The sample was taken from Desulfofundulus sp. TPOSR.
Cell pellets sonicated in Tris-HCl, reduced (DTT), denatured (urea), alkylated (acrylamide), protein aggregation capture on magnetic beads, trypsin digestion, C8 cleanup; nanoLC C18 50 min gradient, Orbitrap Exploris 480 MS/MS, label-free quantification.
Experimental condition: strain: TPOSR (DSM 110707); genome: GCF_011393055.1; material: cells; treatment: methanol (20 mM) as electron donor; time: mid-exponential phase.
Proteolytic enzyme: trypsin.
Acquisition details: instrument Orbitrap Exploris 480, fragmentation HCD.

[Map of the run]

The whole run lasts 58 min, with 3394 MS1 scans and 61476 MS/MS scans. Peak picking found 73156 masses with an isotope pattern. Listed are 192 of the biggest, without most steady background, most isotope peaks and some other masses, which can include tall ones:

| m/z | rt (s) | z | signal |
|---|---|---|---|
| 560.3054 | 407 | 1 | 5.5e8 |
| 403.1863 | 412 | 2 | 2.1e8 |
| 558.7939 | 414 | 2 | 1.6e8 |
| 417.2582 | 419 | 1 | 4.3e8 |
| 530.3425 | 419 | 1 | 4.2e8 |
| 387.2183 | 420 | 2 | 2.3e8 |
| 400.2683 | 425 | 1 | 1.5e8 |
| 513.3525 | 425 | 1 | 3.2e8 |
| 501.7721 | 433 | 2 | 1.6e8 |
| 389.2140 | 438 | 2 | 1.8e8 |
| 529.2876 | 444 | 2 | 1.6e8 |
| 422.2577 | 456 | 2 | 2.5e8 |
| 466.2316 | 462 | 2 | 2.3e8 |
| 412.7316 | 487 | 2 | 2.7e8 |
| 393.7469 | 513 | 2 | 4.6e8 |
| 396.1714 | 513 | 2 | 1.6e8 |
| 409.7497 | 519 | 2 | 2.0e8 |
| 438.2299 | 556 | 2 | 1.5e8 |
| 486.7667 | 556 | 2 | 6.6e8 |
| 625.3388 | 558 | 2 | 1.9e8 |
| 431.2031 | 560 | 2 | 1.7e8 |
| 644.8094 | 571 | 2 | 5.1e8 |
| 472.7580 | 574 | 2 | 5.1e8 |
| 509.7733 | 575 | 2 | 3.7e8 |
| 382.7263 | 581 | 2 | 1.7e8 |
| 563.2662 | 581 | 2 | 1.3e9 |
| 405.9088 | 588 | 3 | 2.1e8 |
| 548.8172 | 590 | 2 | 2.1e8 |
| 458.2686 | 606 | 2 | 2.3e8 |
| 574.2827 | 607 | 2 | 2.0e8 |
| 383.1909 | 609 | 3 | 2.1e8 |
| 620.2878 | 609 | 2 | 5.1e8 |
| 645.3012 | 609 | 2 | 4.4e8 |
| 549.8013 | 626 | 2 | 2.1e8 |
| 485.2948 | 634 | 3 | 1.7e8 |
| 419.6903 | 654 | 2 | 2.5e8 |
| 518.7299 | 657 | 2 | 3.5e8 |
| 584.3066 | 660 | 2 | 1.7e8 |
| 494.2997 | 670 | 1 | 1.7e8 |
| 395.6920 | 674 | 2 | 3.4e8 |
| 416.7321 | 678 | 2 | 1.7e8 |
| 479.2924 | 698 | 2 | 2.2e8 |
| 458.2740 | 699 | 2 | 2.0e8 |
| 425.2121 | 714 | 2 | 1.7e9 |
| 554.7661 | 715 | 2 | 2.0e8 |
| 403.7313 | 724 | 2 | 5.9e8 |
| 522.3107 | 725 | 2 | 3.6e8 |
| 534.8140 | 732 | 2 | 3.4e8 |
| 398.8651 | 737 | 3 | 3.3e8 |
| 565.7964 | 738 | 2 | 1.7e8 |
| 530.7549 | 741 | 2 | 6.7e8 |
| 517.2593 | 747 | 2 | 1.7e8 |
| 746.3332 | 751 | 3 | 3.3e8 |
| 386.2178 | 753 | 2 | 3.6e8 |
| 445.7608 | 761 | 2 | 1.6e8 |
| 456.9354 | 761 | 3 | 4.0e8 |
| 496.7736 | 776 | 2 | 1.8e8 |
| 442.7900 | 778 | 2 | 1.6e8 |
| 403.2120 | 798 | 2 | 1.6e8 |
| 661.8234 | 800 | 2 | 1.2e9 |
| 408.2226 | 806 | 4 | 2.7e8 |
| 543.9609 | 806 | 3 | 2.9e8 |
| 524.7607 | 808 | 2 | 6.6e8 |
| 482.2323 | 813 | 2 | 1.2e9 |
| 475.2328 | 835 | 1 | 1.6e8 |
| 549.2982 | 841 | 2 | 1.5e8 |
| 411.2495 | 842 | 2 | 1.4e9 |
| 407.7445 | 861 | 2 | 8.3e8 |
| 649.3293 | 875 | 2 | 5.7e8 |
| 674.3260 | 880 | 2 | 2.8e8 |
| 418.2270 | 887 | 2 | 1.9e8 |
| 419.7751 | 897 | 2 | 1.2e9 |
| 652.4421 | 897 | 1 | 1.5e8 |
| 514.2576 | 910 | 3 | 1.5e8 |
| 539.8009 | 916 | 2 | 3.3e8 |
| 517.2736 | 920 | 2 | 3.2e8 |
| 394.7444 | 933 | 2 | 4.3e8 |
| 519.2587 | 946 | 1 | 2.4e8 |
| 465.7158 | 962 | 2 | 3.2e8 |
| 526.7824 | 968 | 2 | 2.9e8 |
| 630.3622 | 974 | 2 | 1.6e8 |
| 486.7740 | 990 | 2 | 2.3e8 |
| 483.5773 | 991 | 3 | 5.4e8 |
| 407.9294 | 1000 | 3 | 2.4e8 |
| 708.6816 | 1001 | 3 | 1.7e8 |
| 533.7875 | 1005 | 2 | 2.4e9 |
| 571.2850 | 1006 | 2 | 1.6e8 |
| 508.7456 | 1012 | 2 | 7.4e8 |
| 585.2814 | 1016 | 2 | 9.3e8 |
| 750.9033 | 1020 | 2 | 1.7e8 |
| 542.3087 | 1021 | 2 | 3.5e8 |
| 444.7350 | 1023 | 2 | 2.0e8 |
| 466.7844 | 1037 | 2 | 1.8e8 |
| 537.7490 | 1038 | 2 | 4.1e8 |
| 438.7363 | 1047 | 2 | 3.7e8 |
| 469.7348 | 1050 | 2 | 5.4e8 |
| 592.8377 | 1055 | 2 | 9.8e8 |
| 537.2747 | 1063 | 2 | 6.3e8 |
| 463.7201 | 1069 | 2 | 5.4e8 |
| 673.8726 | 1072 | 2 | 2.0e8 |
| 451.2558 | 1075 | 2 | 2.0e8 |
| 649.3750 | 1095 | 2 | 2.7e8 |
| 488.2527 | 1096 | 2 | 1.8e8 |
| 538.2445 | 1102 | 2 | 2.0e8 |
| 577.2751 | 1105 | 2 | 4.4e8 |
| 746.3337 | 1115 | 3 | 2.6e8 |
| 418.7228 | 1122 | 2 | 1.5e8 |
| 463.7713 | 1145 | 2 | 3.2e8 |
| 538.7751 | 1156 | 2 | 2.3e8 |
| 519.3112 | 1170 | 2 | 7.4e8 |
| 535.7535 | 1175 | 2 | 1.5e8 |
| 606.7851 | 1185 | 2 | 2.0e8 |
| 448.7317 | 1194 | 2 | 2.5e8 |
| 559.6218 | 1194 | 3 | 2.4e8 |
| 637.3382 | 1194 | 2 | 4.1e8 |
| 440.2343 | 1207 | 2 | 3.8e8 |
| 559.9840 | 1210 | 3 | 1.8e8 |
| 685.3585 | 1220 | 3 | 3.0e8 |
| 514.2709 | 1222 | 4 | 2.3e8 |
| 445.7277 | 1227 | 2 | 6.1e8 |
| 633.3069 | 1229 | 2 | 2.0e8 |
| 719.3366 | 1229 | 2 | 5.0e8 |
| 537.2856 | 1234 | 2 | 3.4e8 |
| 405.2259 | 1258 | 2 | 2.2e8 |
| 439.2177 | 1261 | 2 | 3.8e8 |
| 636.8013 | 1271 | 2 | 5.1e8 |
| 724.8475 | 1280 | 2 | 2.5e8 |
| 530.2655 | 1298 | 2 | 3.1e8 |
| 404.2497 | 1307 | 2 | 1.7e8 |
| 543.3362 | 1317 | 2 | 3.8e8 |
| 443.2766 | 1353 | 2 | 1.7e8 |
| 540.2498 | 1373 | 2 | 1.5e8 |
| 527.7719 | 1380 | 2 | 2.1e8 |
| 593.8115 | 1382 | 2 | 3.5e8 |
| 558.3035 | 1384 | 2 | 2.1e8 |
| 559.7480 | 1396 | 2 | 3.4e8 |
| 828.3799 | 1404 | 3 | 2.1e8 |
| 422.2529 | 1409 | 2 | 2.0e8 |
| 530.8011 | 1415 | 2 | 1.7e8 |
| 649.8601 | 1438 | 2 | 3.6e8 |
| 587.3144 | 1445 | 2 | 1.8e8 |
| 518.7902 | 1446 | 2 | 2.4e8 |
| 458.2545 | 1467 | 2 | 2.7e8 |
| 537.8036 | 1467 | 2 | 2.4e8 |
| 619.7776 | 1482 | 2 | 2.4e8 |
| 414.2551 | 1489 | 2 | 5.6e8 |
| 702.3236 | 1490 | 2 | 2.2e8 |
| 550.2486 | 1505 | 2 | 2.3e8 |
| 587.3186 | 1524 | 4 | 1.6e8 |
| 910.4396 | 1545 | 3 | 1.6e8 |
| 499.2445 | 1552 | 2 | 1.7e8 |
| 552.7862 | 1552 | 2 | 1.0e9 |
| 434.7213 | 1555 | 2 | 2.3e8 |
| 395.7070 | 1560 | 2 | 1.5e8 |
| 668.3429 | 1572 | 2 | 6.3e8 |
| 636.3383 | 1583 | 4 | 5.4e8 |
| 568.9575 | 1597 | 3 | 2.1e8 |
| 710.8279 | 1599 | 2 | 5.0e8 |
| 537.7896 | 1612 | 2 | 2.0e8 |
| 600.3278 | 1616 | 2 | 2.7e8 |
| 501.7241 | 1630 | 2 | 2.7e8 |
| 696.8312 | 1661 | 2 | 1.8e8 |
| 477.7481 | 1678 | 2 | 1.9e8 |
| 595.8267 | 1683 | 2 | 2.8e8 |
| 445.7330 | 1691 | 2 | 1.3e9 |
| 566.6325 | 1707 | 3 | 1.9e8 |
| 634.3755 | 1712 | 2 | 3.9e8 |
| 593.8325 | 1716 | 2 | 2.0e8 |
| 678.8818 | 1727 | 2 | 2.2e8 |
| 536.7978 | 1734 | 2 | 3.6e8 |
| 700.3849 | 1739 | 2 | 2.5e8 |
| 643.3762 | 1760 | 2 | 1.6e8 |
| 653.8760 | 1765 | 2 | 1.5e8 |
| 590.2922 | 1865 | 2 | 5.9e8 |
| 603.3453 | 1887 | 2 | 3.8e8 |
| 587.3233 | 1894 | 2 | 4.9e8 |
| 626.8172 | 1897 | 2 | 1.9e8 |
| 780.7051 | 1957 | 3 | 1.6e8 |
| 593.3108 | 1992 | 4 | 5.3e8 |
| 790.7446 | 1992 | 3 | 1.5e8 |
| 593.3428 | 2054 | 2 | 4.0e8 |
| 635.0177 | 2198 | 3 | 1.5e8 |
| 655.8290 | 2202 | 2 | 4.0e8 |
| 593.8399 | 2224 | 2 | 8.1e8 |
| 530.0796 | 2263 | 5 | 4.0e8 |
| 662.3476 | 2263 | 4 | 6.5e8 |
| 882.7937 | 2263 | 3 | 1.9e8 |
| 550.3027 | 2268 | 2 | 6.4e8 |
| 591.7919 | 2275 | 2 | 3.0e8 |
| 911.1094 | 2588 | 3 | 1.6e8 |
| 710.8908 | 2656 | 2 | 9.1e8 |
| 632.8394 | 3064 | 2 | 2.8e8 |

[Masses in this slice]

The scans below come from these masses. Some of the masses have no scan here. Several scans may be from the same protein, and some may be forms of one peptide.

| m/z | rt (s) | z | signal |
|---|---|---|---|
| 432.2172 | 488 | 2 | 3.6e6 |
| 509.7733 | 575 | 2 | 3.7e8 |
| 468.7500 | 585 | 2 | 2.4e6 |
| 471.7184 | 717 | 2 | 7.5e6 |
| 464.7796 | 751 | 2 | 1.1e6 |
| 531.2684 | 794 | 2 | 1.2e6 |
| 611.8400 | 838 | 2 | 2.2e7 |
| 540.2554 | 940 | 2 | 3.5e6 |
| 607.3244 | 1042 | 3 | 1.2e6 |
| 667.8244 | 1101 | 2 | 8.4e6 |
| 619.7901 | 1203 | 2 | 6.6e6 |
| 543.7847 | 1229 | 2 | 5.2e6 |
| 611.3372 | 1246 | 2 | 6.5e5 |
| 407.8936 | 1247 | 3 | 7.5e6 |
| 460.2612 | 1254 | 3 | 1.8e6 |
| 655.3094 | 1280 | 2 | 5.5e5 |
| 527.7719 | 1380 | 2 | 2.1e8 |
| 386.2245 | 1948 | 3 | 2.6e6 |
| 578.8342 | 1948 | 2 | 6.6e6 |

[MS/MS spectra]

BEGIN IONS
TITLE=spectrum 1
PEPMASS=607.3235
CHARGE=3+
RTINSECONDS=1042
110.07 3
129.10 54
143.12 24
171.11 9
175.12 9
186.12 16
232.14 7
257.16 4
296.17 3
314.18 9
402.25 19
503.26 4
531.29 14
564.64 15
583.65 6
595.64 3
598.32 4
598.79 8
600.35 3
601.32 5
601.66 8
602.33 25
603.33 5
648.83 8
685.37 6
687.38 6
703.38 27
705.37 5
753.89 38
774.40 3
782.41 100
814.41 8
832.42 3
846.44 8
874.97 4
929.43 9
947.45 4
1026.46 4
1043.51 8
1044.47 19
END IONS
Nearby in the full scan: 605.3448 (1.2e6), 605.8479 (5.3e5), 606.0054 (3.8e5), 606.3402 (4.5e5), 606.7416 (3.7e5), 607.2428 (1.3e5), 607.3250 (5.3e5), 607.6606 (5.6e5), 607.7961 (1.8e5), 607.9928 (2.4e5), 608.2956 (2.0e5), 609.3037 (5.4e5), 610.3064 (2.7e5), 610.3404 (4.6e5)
ID: AGKGPIYMRTEEAIQR
Match probability: 0.99
Could also be: none
From: Adenylylsulfate reductase subunit A (SAMN02745219_03058, A0A1M6L506, Desulfofundulus thermosubterraneus)
Peak identities: y1 175.12, y7 846.44, y10(2+) 648.83, y11(2+) 705.37, y12(2+) 753.89, y13(2+) 782.41, y14(3+) 564.64, y15(2+) 874.97, y15(3+) 583.65, b3 257.16, b4 314.18, b7 687.38, b4-H2O 296.17, b15-H2O(2+) 814.41, prec-H2O(3+) 601.32, prec-NH3(3+) 601.66, int(GK) 186.12

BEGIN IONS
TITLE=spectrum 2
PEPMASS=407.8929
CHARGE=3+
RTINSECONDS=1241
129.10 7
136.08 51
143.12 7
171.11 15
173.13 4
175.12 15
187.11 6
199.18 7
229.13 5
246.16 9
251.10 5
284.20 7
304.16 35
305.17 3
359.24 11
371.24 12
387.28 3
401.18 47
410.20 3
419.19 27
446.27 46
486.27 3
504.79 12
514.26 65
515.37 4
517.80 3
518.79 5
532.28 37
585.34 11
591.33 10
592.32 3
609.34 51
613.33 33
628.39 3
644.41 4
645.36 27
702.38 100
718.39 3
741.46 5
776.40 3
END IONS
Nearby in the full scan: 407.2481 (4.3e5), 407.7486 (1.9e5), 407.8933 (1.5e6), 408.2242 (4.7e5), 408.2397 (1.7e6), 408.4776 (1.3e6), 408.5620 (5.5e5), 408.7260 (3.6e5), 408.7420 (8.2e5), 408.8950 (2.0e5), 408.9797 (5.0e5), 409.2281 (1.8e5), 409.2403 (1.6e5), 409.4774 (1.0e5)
ID: REDLVYSIAR
Match probability: 0.99
Could also be: none
From: Adenylylsulfate reductase subunit A (SAMN02745219_03058, A0A1M6L506, Desulfofundulus thermosubterraneus)
Peak identities: y1 175.12, y2 246.16, y3 359.24, y4 446.27, y5 609.34, y5(2+) 305.17, b3 401.18, b4 514.26, b5 613.33, b6 776.40, y2-NH3 229.13, y5-H2O 591.33, a4 486.27, a5 585.34, int(YS) 251.10, immonium Y 136.08

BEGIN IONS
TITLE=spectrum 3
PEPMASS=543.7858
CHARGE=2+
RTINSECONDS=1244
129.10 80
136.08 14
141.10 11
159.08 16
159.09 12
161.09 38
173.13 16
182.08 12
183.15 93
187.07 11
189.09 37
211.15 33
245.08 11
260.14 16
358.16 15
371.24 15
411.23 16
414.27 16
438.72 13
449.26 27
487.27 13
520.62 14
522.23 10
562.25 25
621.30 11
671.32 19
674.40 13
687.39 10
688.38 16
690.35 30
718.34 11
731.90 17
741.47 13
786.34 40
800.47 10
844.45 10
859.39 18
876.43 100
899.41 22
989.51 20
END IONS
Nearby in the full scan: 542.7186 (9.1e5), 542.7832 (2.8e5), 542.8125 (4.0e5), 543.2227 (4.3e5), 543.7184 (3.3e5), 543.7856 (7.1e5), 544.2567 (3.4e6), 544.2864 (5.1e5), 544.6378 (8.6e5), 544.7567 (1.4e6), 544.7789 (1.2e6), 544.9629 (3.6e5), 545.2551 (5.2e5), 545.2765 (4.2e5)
ID: PIWKDENGK
Match probability: 0.98
Could also be: none
From: Adenylylsulfate reductase subunit A (SAMN02745219_03058, A0A1M6L506, Desulfofundulus thermosubterraneus)
Peak identities: y5 562.25, y6 690.35, y7 876.43, y7(2+) 438.72, y8 989.51, b2 211.15, y1-H2O 129.10, y7-NH3 859.39, a2 183.15, immonium W 159.09

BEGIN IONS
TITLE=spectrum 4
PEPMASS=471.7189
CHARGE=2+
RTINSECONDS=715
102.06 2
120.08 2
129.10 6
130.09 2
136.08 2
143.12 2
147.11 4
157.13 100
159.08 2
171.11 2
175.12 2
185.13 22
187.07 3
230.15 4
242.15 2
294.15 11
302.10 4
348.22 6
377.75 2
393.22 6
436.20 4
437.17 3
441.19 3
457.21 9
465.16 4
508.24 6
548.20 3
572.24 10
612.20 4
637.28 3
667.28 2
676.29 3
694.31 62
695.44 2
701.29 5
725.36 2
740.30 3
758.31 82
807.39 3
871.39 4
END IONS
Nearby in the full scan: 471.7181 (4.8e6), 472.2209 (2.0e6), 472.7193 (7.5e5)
ID: ALGEDYM[+15.9949]K
Match probability: 0.99
Could also be: none
From: Adenylylsulfate reductase subunit A (SAMN02745219_03058, A0A1M6L506, Desulfofundulus thermosubterraneus)
Peak identities: y1 147.11, y2 294.15, y3 457.21, y4 572.24, y5 701.29, y6 758.31, y7 871.39, y7(2+) 436.20, b2 185.13, b3 242.15, y1-H2O 129.10, y1-NH3 130.09, y2-CH4SO 230.15, y3-CH4SO 393.22, y4-CH4SO 508.24, y5-CH4SO 637.28, y6-CH4SO 694.31, y6-H2O 740.30, y7-CH4SO 807.39, a2 157.13, int(LG-CO) 143.12, int(GE-CO) 159.08, int(LG) 171.11, int(GE) 187.07, int(GED) 302.10, int(GEDY) 465.16, immonium E 102.06, immonium Y 136.08

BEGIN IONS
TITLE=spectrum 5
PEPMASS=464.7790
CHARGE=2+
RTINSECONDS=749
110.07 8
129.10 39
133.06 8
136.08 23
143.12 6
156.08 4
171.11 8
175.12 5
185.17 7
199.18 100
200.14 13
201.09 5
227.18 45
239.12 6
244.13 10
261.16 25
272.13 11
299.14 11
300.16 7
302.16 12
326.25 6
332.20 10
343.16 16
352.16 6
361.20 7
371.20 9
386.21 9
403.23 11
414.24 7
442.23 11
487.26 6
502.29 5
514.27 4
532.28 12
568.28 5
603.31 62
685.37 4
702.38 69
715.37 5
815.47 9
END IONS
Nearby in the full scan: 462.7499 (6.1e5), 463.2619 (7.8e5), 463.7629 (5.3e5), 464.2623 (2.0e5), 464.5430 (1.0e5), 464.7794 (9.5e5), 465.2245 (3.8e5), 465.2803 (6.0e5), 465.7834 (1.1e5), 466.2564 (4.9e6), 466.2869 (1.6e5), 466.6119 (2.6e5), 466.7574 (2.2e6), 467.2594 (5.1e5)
ID: IIVAEAAKN
Match probability: 0.99
Could also be: none
From: Adenylylsulfate reductase subunit A (SAMN02745219_03058, A0A1M6L506, Desulfofundulus thermosubterraneus)
Peak identities: y1 133.06, y2 261.16, y3 332.20, y4 403.23, y5 532.28, y6 603.31, y6(2+) 302.16, y7 702.38, y8 815.47, b2 227.18, b3 326.25, y2-NH3 244.13, y5-H2O 514.27, a2 199.18, int(VA-CO) 143.12, int(VA) 171.11, int(AK) 200.14, int(AE) 201.09, int(AEA) 272.13, int(VAE) 300.16, int(AEAA) 343.16, int(VAEA) 371.20

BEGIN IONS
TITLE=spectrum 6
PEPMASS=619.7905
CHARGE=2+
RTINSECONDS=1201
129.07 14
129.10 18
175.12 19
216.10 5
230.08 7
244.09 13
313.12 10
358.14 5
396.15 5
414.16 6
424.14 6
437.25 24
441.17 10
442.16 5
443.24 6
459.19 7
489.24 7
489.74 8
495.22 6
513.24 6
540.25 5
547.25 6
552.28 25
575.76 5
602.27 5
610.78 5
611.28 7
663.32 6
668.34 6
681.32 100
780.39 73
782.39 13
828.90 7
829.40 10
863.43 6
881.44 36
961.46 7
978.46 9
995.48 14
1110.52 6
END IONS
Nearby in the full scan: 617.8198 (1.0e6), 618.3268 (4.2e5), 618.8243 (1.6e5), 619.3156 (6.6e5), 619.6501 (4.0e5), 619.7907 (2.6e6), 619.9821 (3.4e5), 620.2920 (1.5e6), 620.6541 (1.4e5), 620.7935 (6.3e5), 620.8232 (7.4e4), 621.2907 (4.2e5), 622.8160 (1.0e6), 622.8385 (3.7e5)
ID: AGDNTVEDYVR
Match probability: 0.99
Could also be: none
From: Adenylylsulfate reductase subunit A (SAMN02745219_03058, A0A1M6L506, Desulfofundulus thermosubterraneus)
Peak identities: y1 175.12, y3 437.25, y4 552.28, y5 681.32, y6 780.39, y7 881.44, y8 995.48, y9 1110.52, b2 129.07, b3 244.09, b4 358.14, b5 459.19, y5-H2O 663.32, y7-H2O 863.43, y8-NH3 978.46, y8-H2O(2+) 489.24, y8-NH3(2+) 489.74, y9-NH3(2+) 547.25, y10-NH3(2+) 575.76, b5-H2O 441.17, b6-H2O 540.25, a3 216.10, prec-H2O(2+) 610.78, prec-NH3(2+) 611.28, int(DN) 230.08

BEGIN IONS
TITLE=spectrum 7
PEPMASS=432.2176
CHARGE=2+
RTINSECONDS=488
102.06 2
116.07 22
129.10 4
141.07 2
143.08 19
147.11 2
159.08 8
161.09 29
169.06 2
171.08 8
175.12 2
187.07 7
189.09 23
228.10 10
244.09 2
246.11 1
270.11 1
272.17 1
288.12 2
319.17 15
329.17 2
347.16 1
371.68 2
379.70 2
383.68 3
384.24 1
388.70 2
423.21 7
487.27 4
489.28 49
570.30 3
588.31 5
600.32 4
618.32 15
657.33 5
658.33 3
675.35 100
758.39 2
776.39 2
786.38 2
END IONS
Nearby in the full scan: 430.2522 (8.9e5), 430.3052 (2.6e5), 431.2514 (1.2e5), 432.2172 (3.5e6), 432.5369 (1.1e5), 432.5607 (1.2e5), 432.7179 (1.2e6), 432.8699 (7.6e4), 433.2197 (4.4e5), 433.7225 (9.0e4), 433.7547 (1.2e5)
ID: STGEGLGRS
Match probability: 0.99
Could also be: none
From: Adenylylsulfate reductase subunit A (SAMN02745219_03058, A0A1M6L506, Desulfofundulus thermosubterraneus)
Peak identities: y3 319.17, y5 489.28, y6 618.32, y7 675.35, y8 776.39, y8(2+) 388.70, b2 189.09, b3 246.11, b8 758.39, b8(2+) 379.70, y6-H2O 600.32, y7-H2O 657.33, y7-H2O(2+) 329.17, b2-H2O 171.08, b3-H2O 228.10, a2 161.09, prec-H2O(2+) 423.21, int(TG-H2O) 141.07, int(TG) 159.08, int(GE-H2O) 169.06, int(GE) 187.07, int(GEG) 244.09, int(TGE-H2O) 270.11, int(TGE) 288.12, int(GLGR) 384.24, immonium E 102.06

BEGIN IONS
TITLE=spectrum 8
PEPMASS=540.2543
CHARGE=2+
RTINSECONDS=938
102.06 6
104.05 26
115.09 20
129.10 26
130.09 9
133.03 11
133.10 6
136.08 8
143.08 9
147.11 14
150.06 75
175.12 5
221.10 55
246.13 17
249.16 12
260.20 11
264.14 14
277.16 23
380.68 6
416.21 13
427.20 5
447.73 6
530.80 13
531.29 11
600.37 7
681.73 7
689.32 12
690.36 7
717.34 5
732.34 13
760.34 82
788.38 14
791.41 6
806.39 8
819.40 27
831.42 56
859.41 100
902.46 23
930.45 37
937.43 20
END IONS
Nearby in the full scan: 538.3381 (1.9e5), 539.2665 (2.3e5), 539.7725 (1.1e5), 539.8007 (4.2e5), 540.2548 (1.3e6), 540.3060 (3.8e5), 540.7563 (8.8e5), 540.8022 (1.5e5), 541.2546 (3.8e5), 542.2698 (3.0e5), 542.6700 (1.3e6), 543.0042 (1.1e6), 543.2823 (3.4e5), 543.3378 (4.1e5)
ID: AAMDRSGAVAM
Match probability: 0.99
Could also be: none
From: Adenylylsulfate reductase subunit A (SAMN02745219_03058, A0A1M6L506, Desulfofundulus thermosubterraneus)
Peak identities: y1 150.06, y2 221.10, y8 806.39, y9 937.43, b2 143.08, b8 760.34, b8(2+) 380.68, b9 859.41, b10 930.45, y8-H2O 788.38, a2 115.09, a3 246.13, a9 831.42, a10 902.46, immonium M 104.05

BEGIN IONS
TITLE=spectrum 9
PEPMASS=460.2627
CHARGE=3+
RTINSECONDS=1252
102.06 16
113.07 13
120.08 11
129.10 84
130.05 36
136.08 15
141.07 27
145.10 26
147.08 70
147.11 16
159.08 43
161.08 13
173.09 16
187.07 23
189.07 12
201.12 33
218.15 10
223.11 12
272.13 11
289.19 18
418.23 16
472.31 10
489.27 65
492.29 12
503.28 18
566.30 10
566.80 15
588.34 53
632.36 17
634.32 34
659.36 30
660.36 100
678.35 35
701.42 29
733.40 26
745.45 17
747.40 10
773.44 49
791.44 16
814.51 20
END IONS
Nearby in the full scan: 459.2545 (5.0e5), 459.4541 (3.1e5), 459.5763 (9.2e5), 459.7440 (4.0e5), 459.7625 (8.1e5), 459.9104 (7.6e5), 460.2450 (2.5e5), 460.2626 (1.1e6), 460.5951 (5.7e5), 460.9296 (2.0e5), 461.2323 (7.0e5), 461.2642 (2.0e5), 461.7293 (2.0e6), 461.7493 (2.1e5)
ID: GESYKIIVAEAAK
Match probability: 0.90
Could also be: none
From: Adenylylsulfate reductase subunit A (SAMN02745219_03058, A0A1M6L506, Desulfofundulus thermosubterraneus)
Peak identities: y1 147.11, y2 218.15, y3 289.19, y3(2+) 145.10, y4 418.23, y5 489.27, y6 588.34, y7 701.42, y8 814.51, b2 187.07, b6 678.35, b7 791.44, y1-H2O 129.10, y2-NH3 201.12, a2 159.08, int(AEA) 272.13, int(SYKI) 492.29, immonium E 102.06, immonium Y 136.08

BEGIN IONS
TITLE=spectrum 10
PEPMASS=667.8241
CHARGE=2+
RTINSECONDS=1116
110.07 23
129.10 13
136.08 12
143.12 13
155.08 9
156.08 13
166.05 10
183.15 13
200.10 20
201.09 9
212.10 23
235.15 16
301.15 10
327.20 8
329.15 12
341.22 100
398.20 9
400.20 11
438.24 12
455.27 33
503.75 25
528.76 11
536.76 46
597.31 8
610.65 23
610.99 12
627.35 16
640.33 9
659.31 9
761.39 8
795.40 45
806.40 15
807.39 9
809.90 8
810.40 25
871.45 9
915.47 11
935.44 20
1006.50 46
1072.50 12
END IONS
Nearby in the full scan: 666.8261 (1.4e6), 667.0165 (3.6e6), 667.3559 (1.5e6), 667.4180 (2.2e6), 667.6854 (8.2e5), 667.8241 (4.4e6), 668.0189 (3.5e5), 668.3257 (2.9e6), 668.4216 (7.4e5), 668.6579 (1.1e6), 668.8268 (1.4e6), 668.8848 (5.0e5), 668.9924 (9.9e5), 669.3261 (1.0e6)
ID: YVHEGRWQIM[+15.9949]
Match probability: 0.99
Could also be: none
From: Adenylylsulfate reductase subunit A (SAMN02745219_03058, A0A1M6L506, Desulfofundulus thermosubterraneus)
Peak identities: y1 166.05, y6 806.40, y7 935.44, y8 1072.50, y8(2+) 536.76, b3 400.20, b8(2+) 528.76, y7-CH4SO 871.45, a2 235.15, prec-NH3(2+) 659.31, immonium H 110.07, immonium Y 136.08

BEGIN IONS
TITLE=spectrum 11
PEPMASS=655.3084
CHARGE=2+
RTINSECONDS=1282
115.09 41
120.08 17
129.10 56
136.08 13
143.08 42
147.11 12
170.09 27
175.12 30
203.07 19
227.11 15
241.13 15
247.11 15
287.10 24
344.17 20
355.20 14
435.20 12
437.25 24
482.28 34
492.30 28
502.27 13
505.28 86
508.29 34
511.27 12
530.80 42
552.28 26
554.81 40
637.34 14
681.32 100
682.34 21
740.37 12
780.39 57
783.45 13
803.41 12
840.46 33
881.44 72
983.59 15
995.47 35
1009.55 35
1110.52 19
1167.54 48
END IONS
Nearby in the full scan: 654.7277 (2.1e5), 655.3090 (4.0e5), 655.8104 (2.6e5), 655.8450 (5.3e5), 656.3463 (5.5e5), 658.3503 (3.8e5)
Relative to scan 6, this peptide measures about 71.04 Da heavier. Recurring here: scan 6's y1, y3, y4, y5, y6, y7 and y9.
ID: AAGDNTVEDYVR
Match probability: 0.99
Could also be: none
From: Adenylylsulfate reductase subunit A (SAMN02745219_03058, A0A1M6L506, Desulfofundulus thermosubterraneus)
Peak identities: y1 175.12, y3 437.25, y4 552.28, y5 681.32, y6 780.39, y7 881.44, y9 1110.52, y10 1167.54, b2 143.08, a2 115.09, int(GDN) 287.10, immonium Y 136.08

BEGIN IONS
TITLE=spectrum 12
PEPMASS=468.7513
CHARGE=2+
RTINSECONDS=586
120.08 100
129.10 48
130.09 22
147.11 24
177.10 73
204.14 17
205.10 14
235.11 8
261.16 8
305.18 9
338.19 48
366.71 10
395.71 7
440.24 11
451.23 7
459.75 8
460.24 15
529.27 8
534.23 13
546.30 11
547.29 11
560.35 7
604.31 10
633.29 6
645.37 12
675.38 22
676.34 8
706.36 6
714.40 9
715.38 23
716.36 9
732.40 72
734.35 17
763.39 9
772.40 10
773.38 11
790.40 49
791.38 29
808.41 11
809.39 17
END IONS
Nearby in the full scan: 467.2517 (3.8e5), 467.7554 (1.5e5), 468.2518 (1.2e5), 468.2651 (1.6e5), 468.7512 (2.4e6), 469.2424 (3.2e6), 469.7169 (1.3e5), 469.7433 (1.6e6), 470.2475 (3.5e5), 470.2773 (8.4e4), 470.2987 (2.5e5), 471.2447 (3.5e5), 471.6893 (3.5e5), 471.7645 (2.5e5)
ID: GFSVRENK
Match probability: 0.99
Could also be: none
From: Adenylylsulfate reductase subunit A (SAMN02745219_03058, A0A1M6L506, Desulfofundulus thermosubterraneus)
Peak identities: y1 147.11, y2 261.16, y4 546.30, y5 645.37, y6 732.40, y6(2+) 366.71, y7(2+) 440.24, b2 205.10, b6 676.34, y1-H2O 129.10, y1-NH3 130.09, y4-NH3 529.27, y6-H2O 714.40, y6-NH3 715.38, a2 177.10, prec-H2O(2+) 459.75, prec-NH3(2+) 460.24, int(FS) 235.11, immonium F 120.08

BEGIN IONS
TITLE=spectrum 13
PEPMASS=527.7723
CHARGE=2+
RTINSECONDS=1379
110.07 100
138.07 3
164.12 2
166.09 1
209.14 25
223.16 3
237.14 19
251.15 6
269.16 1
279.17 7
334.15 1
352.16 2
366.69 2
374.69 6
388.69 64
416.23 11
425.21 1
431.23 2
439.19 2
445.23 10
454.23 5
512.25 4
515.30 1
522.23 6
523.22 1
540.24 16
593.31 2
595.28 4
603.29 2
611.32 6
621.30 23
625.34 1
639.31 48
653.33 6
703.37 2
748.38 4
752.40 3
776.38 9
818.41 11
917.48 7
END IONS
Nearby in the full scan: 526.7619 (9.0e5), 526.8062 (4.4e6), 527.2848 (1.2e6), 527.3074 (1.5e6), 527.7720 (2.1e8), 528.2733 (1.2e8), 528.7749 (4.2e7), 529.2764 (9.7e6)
ID: HVDSTVHLF
Match probability: 0.99
Could also be: none
From: Adenylylsulfate reductase subunit A (SAMN02745219_03058, A0A1M6L506, Desulfofundulus thermosubterraneus)
Peak identities: y1 166.09, y2 279.17, y3 416.23, y4 515.30, y6 703.37, y7 818.41, y8 917.48, b2 237.14, b3 352.16, b4 439.19, b5 540.24, b6 639.31, b7 776.38, b7(2+) 388.69, b8(2+) 445.23, b3-H2O 334.15, b5-H2O 522.23, b6-H2O 621.30, a2 209.14, a5 512.25, a6 611.32, a7 748.38, int(HL-CO) 223.16, int(HL) 251.15, int(STVH) 425.21, immonium H 110.07

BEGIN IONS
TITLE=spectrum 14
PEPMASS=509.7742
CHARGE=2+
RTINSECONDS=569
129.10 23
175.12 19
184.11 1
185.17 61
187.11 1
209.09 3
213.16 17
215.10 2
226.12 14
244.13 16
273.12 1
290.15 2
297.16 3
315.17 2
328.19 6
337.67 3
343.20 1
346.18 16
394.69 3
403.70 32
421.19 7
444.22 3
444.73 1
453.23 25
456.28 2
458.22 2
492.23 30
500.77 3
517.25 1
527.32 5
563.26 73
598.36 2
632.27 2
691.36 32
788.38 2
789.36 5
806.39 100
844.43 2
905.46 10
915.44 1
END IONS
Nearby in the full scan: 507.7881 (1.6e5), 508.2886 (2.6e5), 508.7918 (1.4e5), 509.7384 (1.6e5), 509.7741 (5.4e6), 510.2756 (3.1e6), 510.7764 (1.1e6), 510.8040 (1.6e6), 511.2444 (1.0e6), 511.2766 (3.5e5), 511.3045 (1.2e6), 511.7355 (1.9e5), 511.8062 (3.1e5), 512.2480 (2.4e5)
ID: LVDKAAMDR
Match probability: 0.99
Could also be: none
From: Adenylylsulfate reductase subunit A (SAMN02745219_03058, A0A1M6L506, Desulfofundulus thermosubterraneus)
Peak identities: y1 175.12, y2 290.15, y3 421.19, y4 492.23, y5 563.26, y6 691.36, y6(2+) 346.18, y7 806.39, y7(2+) 403.70, y8 905.46, y8(2+) 453.23, b2 213.16, b3 328.19, b4 456.28, b5 527.32, b6 598.36, b8 844.43, y2-NH3 273.12, y6-NH3(2+) 337.67, y7-H2O 788.38, y7-NH3 789.36, y7-H2O(2+) 394.69, y8-H2O(2+) 444.22, a2 185.17, prec-H2O(2+) 500.77, int(VD-CO) 187.11, int(VD) 215.10, int(DK) 244.13, int(DKA) 315.17, int(VDK) 343.20

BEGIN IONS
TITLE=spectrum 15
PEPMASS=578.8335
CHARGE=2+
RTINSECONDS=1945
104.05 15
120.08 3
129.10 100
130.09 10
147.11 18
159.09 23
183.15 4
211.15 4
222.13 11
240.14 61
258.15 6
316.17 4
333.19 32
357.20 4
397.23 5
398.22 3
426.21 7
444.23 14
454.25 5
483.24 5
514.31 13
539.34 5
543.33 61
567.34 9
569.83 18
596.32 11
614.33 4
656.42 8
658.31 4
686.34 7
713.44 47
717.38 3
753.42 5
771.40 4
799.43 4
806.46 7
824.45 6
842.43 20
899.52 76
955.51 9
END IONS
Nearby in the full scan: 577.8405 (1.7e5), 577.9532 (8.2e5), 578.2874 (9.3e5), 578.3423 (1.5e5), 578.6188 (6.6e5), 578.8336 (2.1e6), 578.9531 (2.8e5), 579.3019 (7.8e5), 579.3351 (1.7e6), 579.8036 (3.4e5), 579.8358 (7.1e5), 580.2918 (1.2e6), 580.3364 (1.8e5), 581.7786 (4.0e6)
ID: EKWGLPIWK
Match probability: 0.99
Could also be: none
From: Adenylylsulfate reductase subunit A (SAMN02745219_03058, A0A1M6L506, Desulfofundulus thermosubterraneus)
Peak identities: y1 147.11, y2 333.19, y4 543.33, y5 656.42, y6 713.44, y7 899.52, y8(2+) 514.31, b2 258.15, b3 444.23, b5 614.33, y1-H2O 129.10, y1-NH3 130.09, y2-NH3 316.17, b2-H2O 240.14, b3-H2O 426.21, b4-H2O 483.24, b5-H2O 596.32, b7-H2O 806.46, prec-H2O(2+) 569.83, int(LP-CO) 183.15, int(LP) 211.15, int(WGL) 357.20, int(PIW) 397.23, int(WGLP) 454.25, immonium W 159.09

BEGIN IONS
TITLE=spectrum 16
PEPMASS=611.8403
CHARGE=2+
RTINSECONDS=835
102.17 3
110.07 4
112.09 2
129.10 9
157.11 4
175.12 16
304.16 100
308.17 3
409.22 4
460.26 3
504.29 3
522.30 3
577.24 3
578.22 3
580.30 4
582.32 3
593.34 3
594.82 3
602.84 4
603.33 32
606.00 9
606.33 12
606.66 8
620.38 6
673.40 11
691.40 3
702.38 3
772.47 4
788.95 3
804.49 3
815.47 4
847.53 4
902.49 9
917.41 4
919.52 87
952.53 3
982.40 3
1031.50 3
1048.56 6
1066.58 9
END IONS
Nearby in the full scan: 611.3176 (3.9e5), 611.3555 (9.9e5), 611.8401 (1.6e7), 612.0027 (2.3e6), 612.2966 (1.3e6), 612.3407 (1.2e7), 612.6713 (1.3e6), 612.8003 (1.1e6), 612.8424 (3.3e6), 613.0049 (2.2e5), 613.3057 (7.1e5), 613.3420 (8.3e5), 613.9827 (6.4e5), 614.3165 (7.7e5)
ID: RNHLGLIDER
Match probability: 0.99
Could also be: none
From: Adenylylsulfate reductase subunit A (SAMN02745219_03058, A0A1M6L506, Desulfofundulus thermosubterraneus)
Peak identities: y1 175.12, y2 304.16, y6 702.38, y7 815.47, y8 952.53, y9 1066.58, b6 691.40, b7 804.49, b8 919.52, b8(2+) 460.26, b9 1048.56, y1-H2O 157.11, b6-H2O 673.40, b8-NH3 902.49, prec-H2O(2+) 602.84, prec-NH3(2+) 603.33, int(HLG) 308.17, immonium H 110.07, immonium R-NH3 112.09

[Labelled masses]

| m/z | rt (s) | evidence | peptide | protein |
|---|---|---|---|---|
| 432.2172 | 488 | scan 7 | STGEGLGRS | Adenylylsulfate reductase subunit A (A0A1M6L506) |
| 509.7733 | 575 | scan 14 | LVDKAAMDR | Adenylylsulfate reductase subunit A (A0A1M6L506) |
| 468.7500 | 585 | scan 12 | GFSVRENK | Adenylylsulfate reductase subunit A (A0A1M6L506) |
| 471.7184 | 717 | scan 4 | ALGEDYM[+15.9949]K | Adenylylsulfate reductase subunit A (A0A1M6L506) |
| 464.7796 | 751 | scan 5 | IIVAEAAKN | Adenylylsulfate reductase subunit A (A0A1M6L506) |
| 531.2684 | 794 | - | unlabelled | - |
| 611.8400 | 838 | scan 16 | RNHLGLIDER | Adenylylsulfate reductase subunit A (A0A1M6L506) |
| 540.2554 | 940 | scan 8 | AAMDRSGAVAM | Adenylylsulfate reductase subunit A (A0A1M6L506) |
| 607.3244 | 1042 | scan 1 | AGKGPIYMRTEEAIQR | Adenylylsulfate reductase subunit A (A0A1M6L506) |
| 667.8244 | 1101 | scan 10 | YVHEGRWQIM[+15.9949] | Adenylylsulfate reductase subunit A (A0A1M6L506) |
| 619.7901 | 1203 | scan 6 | AGDNTVEDYVR | Adenylylsulfate reductase subunit A (A0A1M6L506) |
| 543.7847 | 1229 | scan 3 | PIWKDENGK | Adenylylsulfate reductase subunit A (A0A1M6L506) |
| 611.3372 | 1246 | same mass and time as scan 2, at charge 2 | REDLVYSIAR | Adenylylsulfate reductase subunit A (A0A1M6L506) |
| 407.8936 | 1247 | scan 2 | REDLVYSIAR | Adenylylsulfate reductase subunit A (A0A1M6L506) |
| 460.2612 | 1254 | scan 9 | GESYKIIVAEAAK | Adenylylsulfate reductase subunit A (A0A1M6L506) |
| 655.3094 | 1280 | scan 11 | AAGDNTVEDYVR | Adenylylsulfate reductase subunit A (A0A1M6L506) |
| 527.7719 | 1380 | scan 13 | HVDSTVHLF | Adenylylsulfate reductase subunit A (A0A1M6L506) |
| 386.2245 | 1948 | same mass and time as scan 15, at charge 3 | EKWGLPIWK | Adenylylsulfate reductase subunit A (A0A1M6L506) |
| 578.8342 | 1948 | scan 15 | EKWGLPIWK | Adenylylsulfate reductase subunit A (A0A1M6L506) |

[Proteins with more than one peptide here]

- Scans 1, 2, 3, 4, 5, 6, 7, 8, 9, 10, 11, 12, 13, 14, 15 and 16: 16 peptides of Adenylylsulfate reductase subunit A (SAMN02745219_03058, A0A1M6L506, Desulfofundulus thermosubterraneus). These scans cover residues 42-56, 68-79, 90-132, 135-148, 179-186, 210-218, 272-279 and 302-327 of its 627 residues.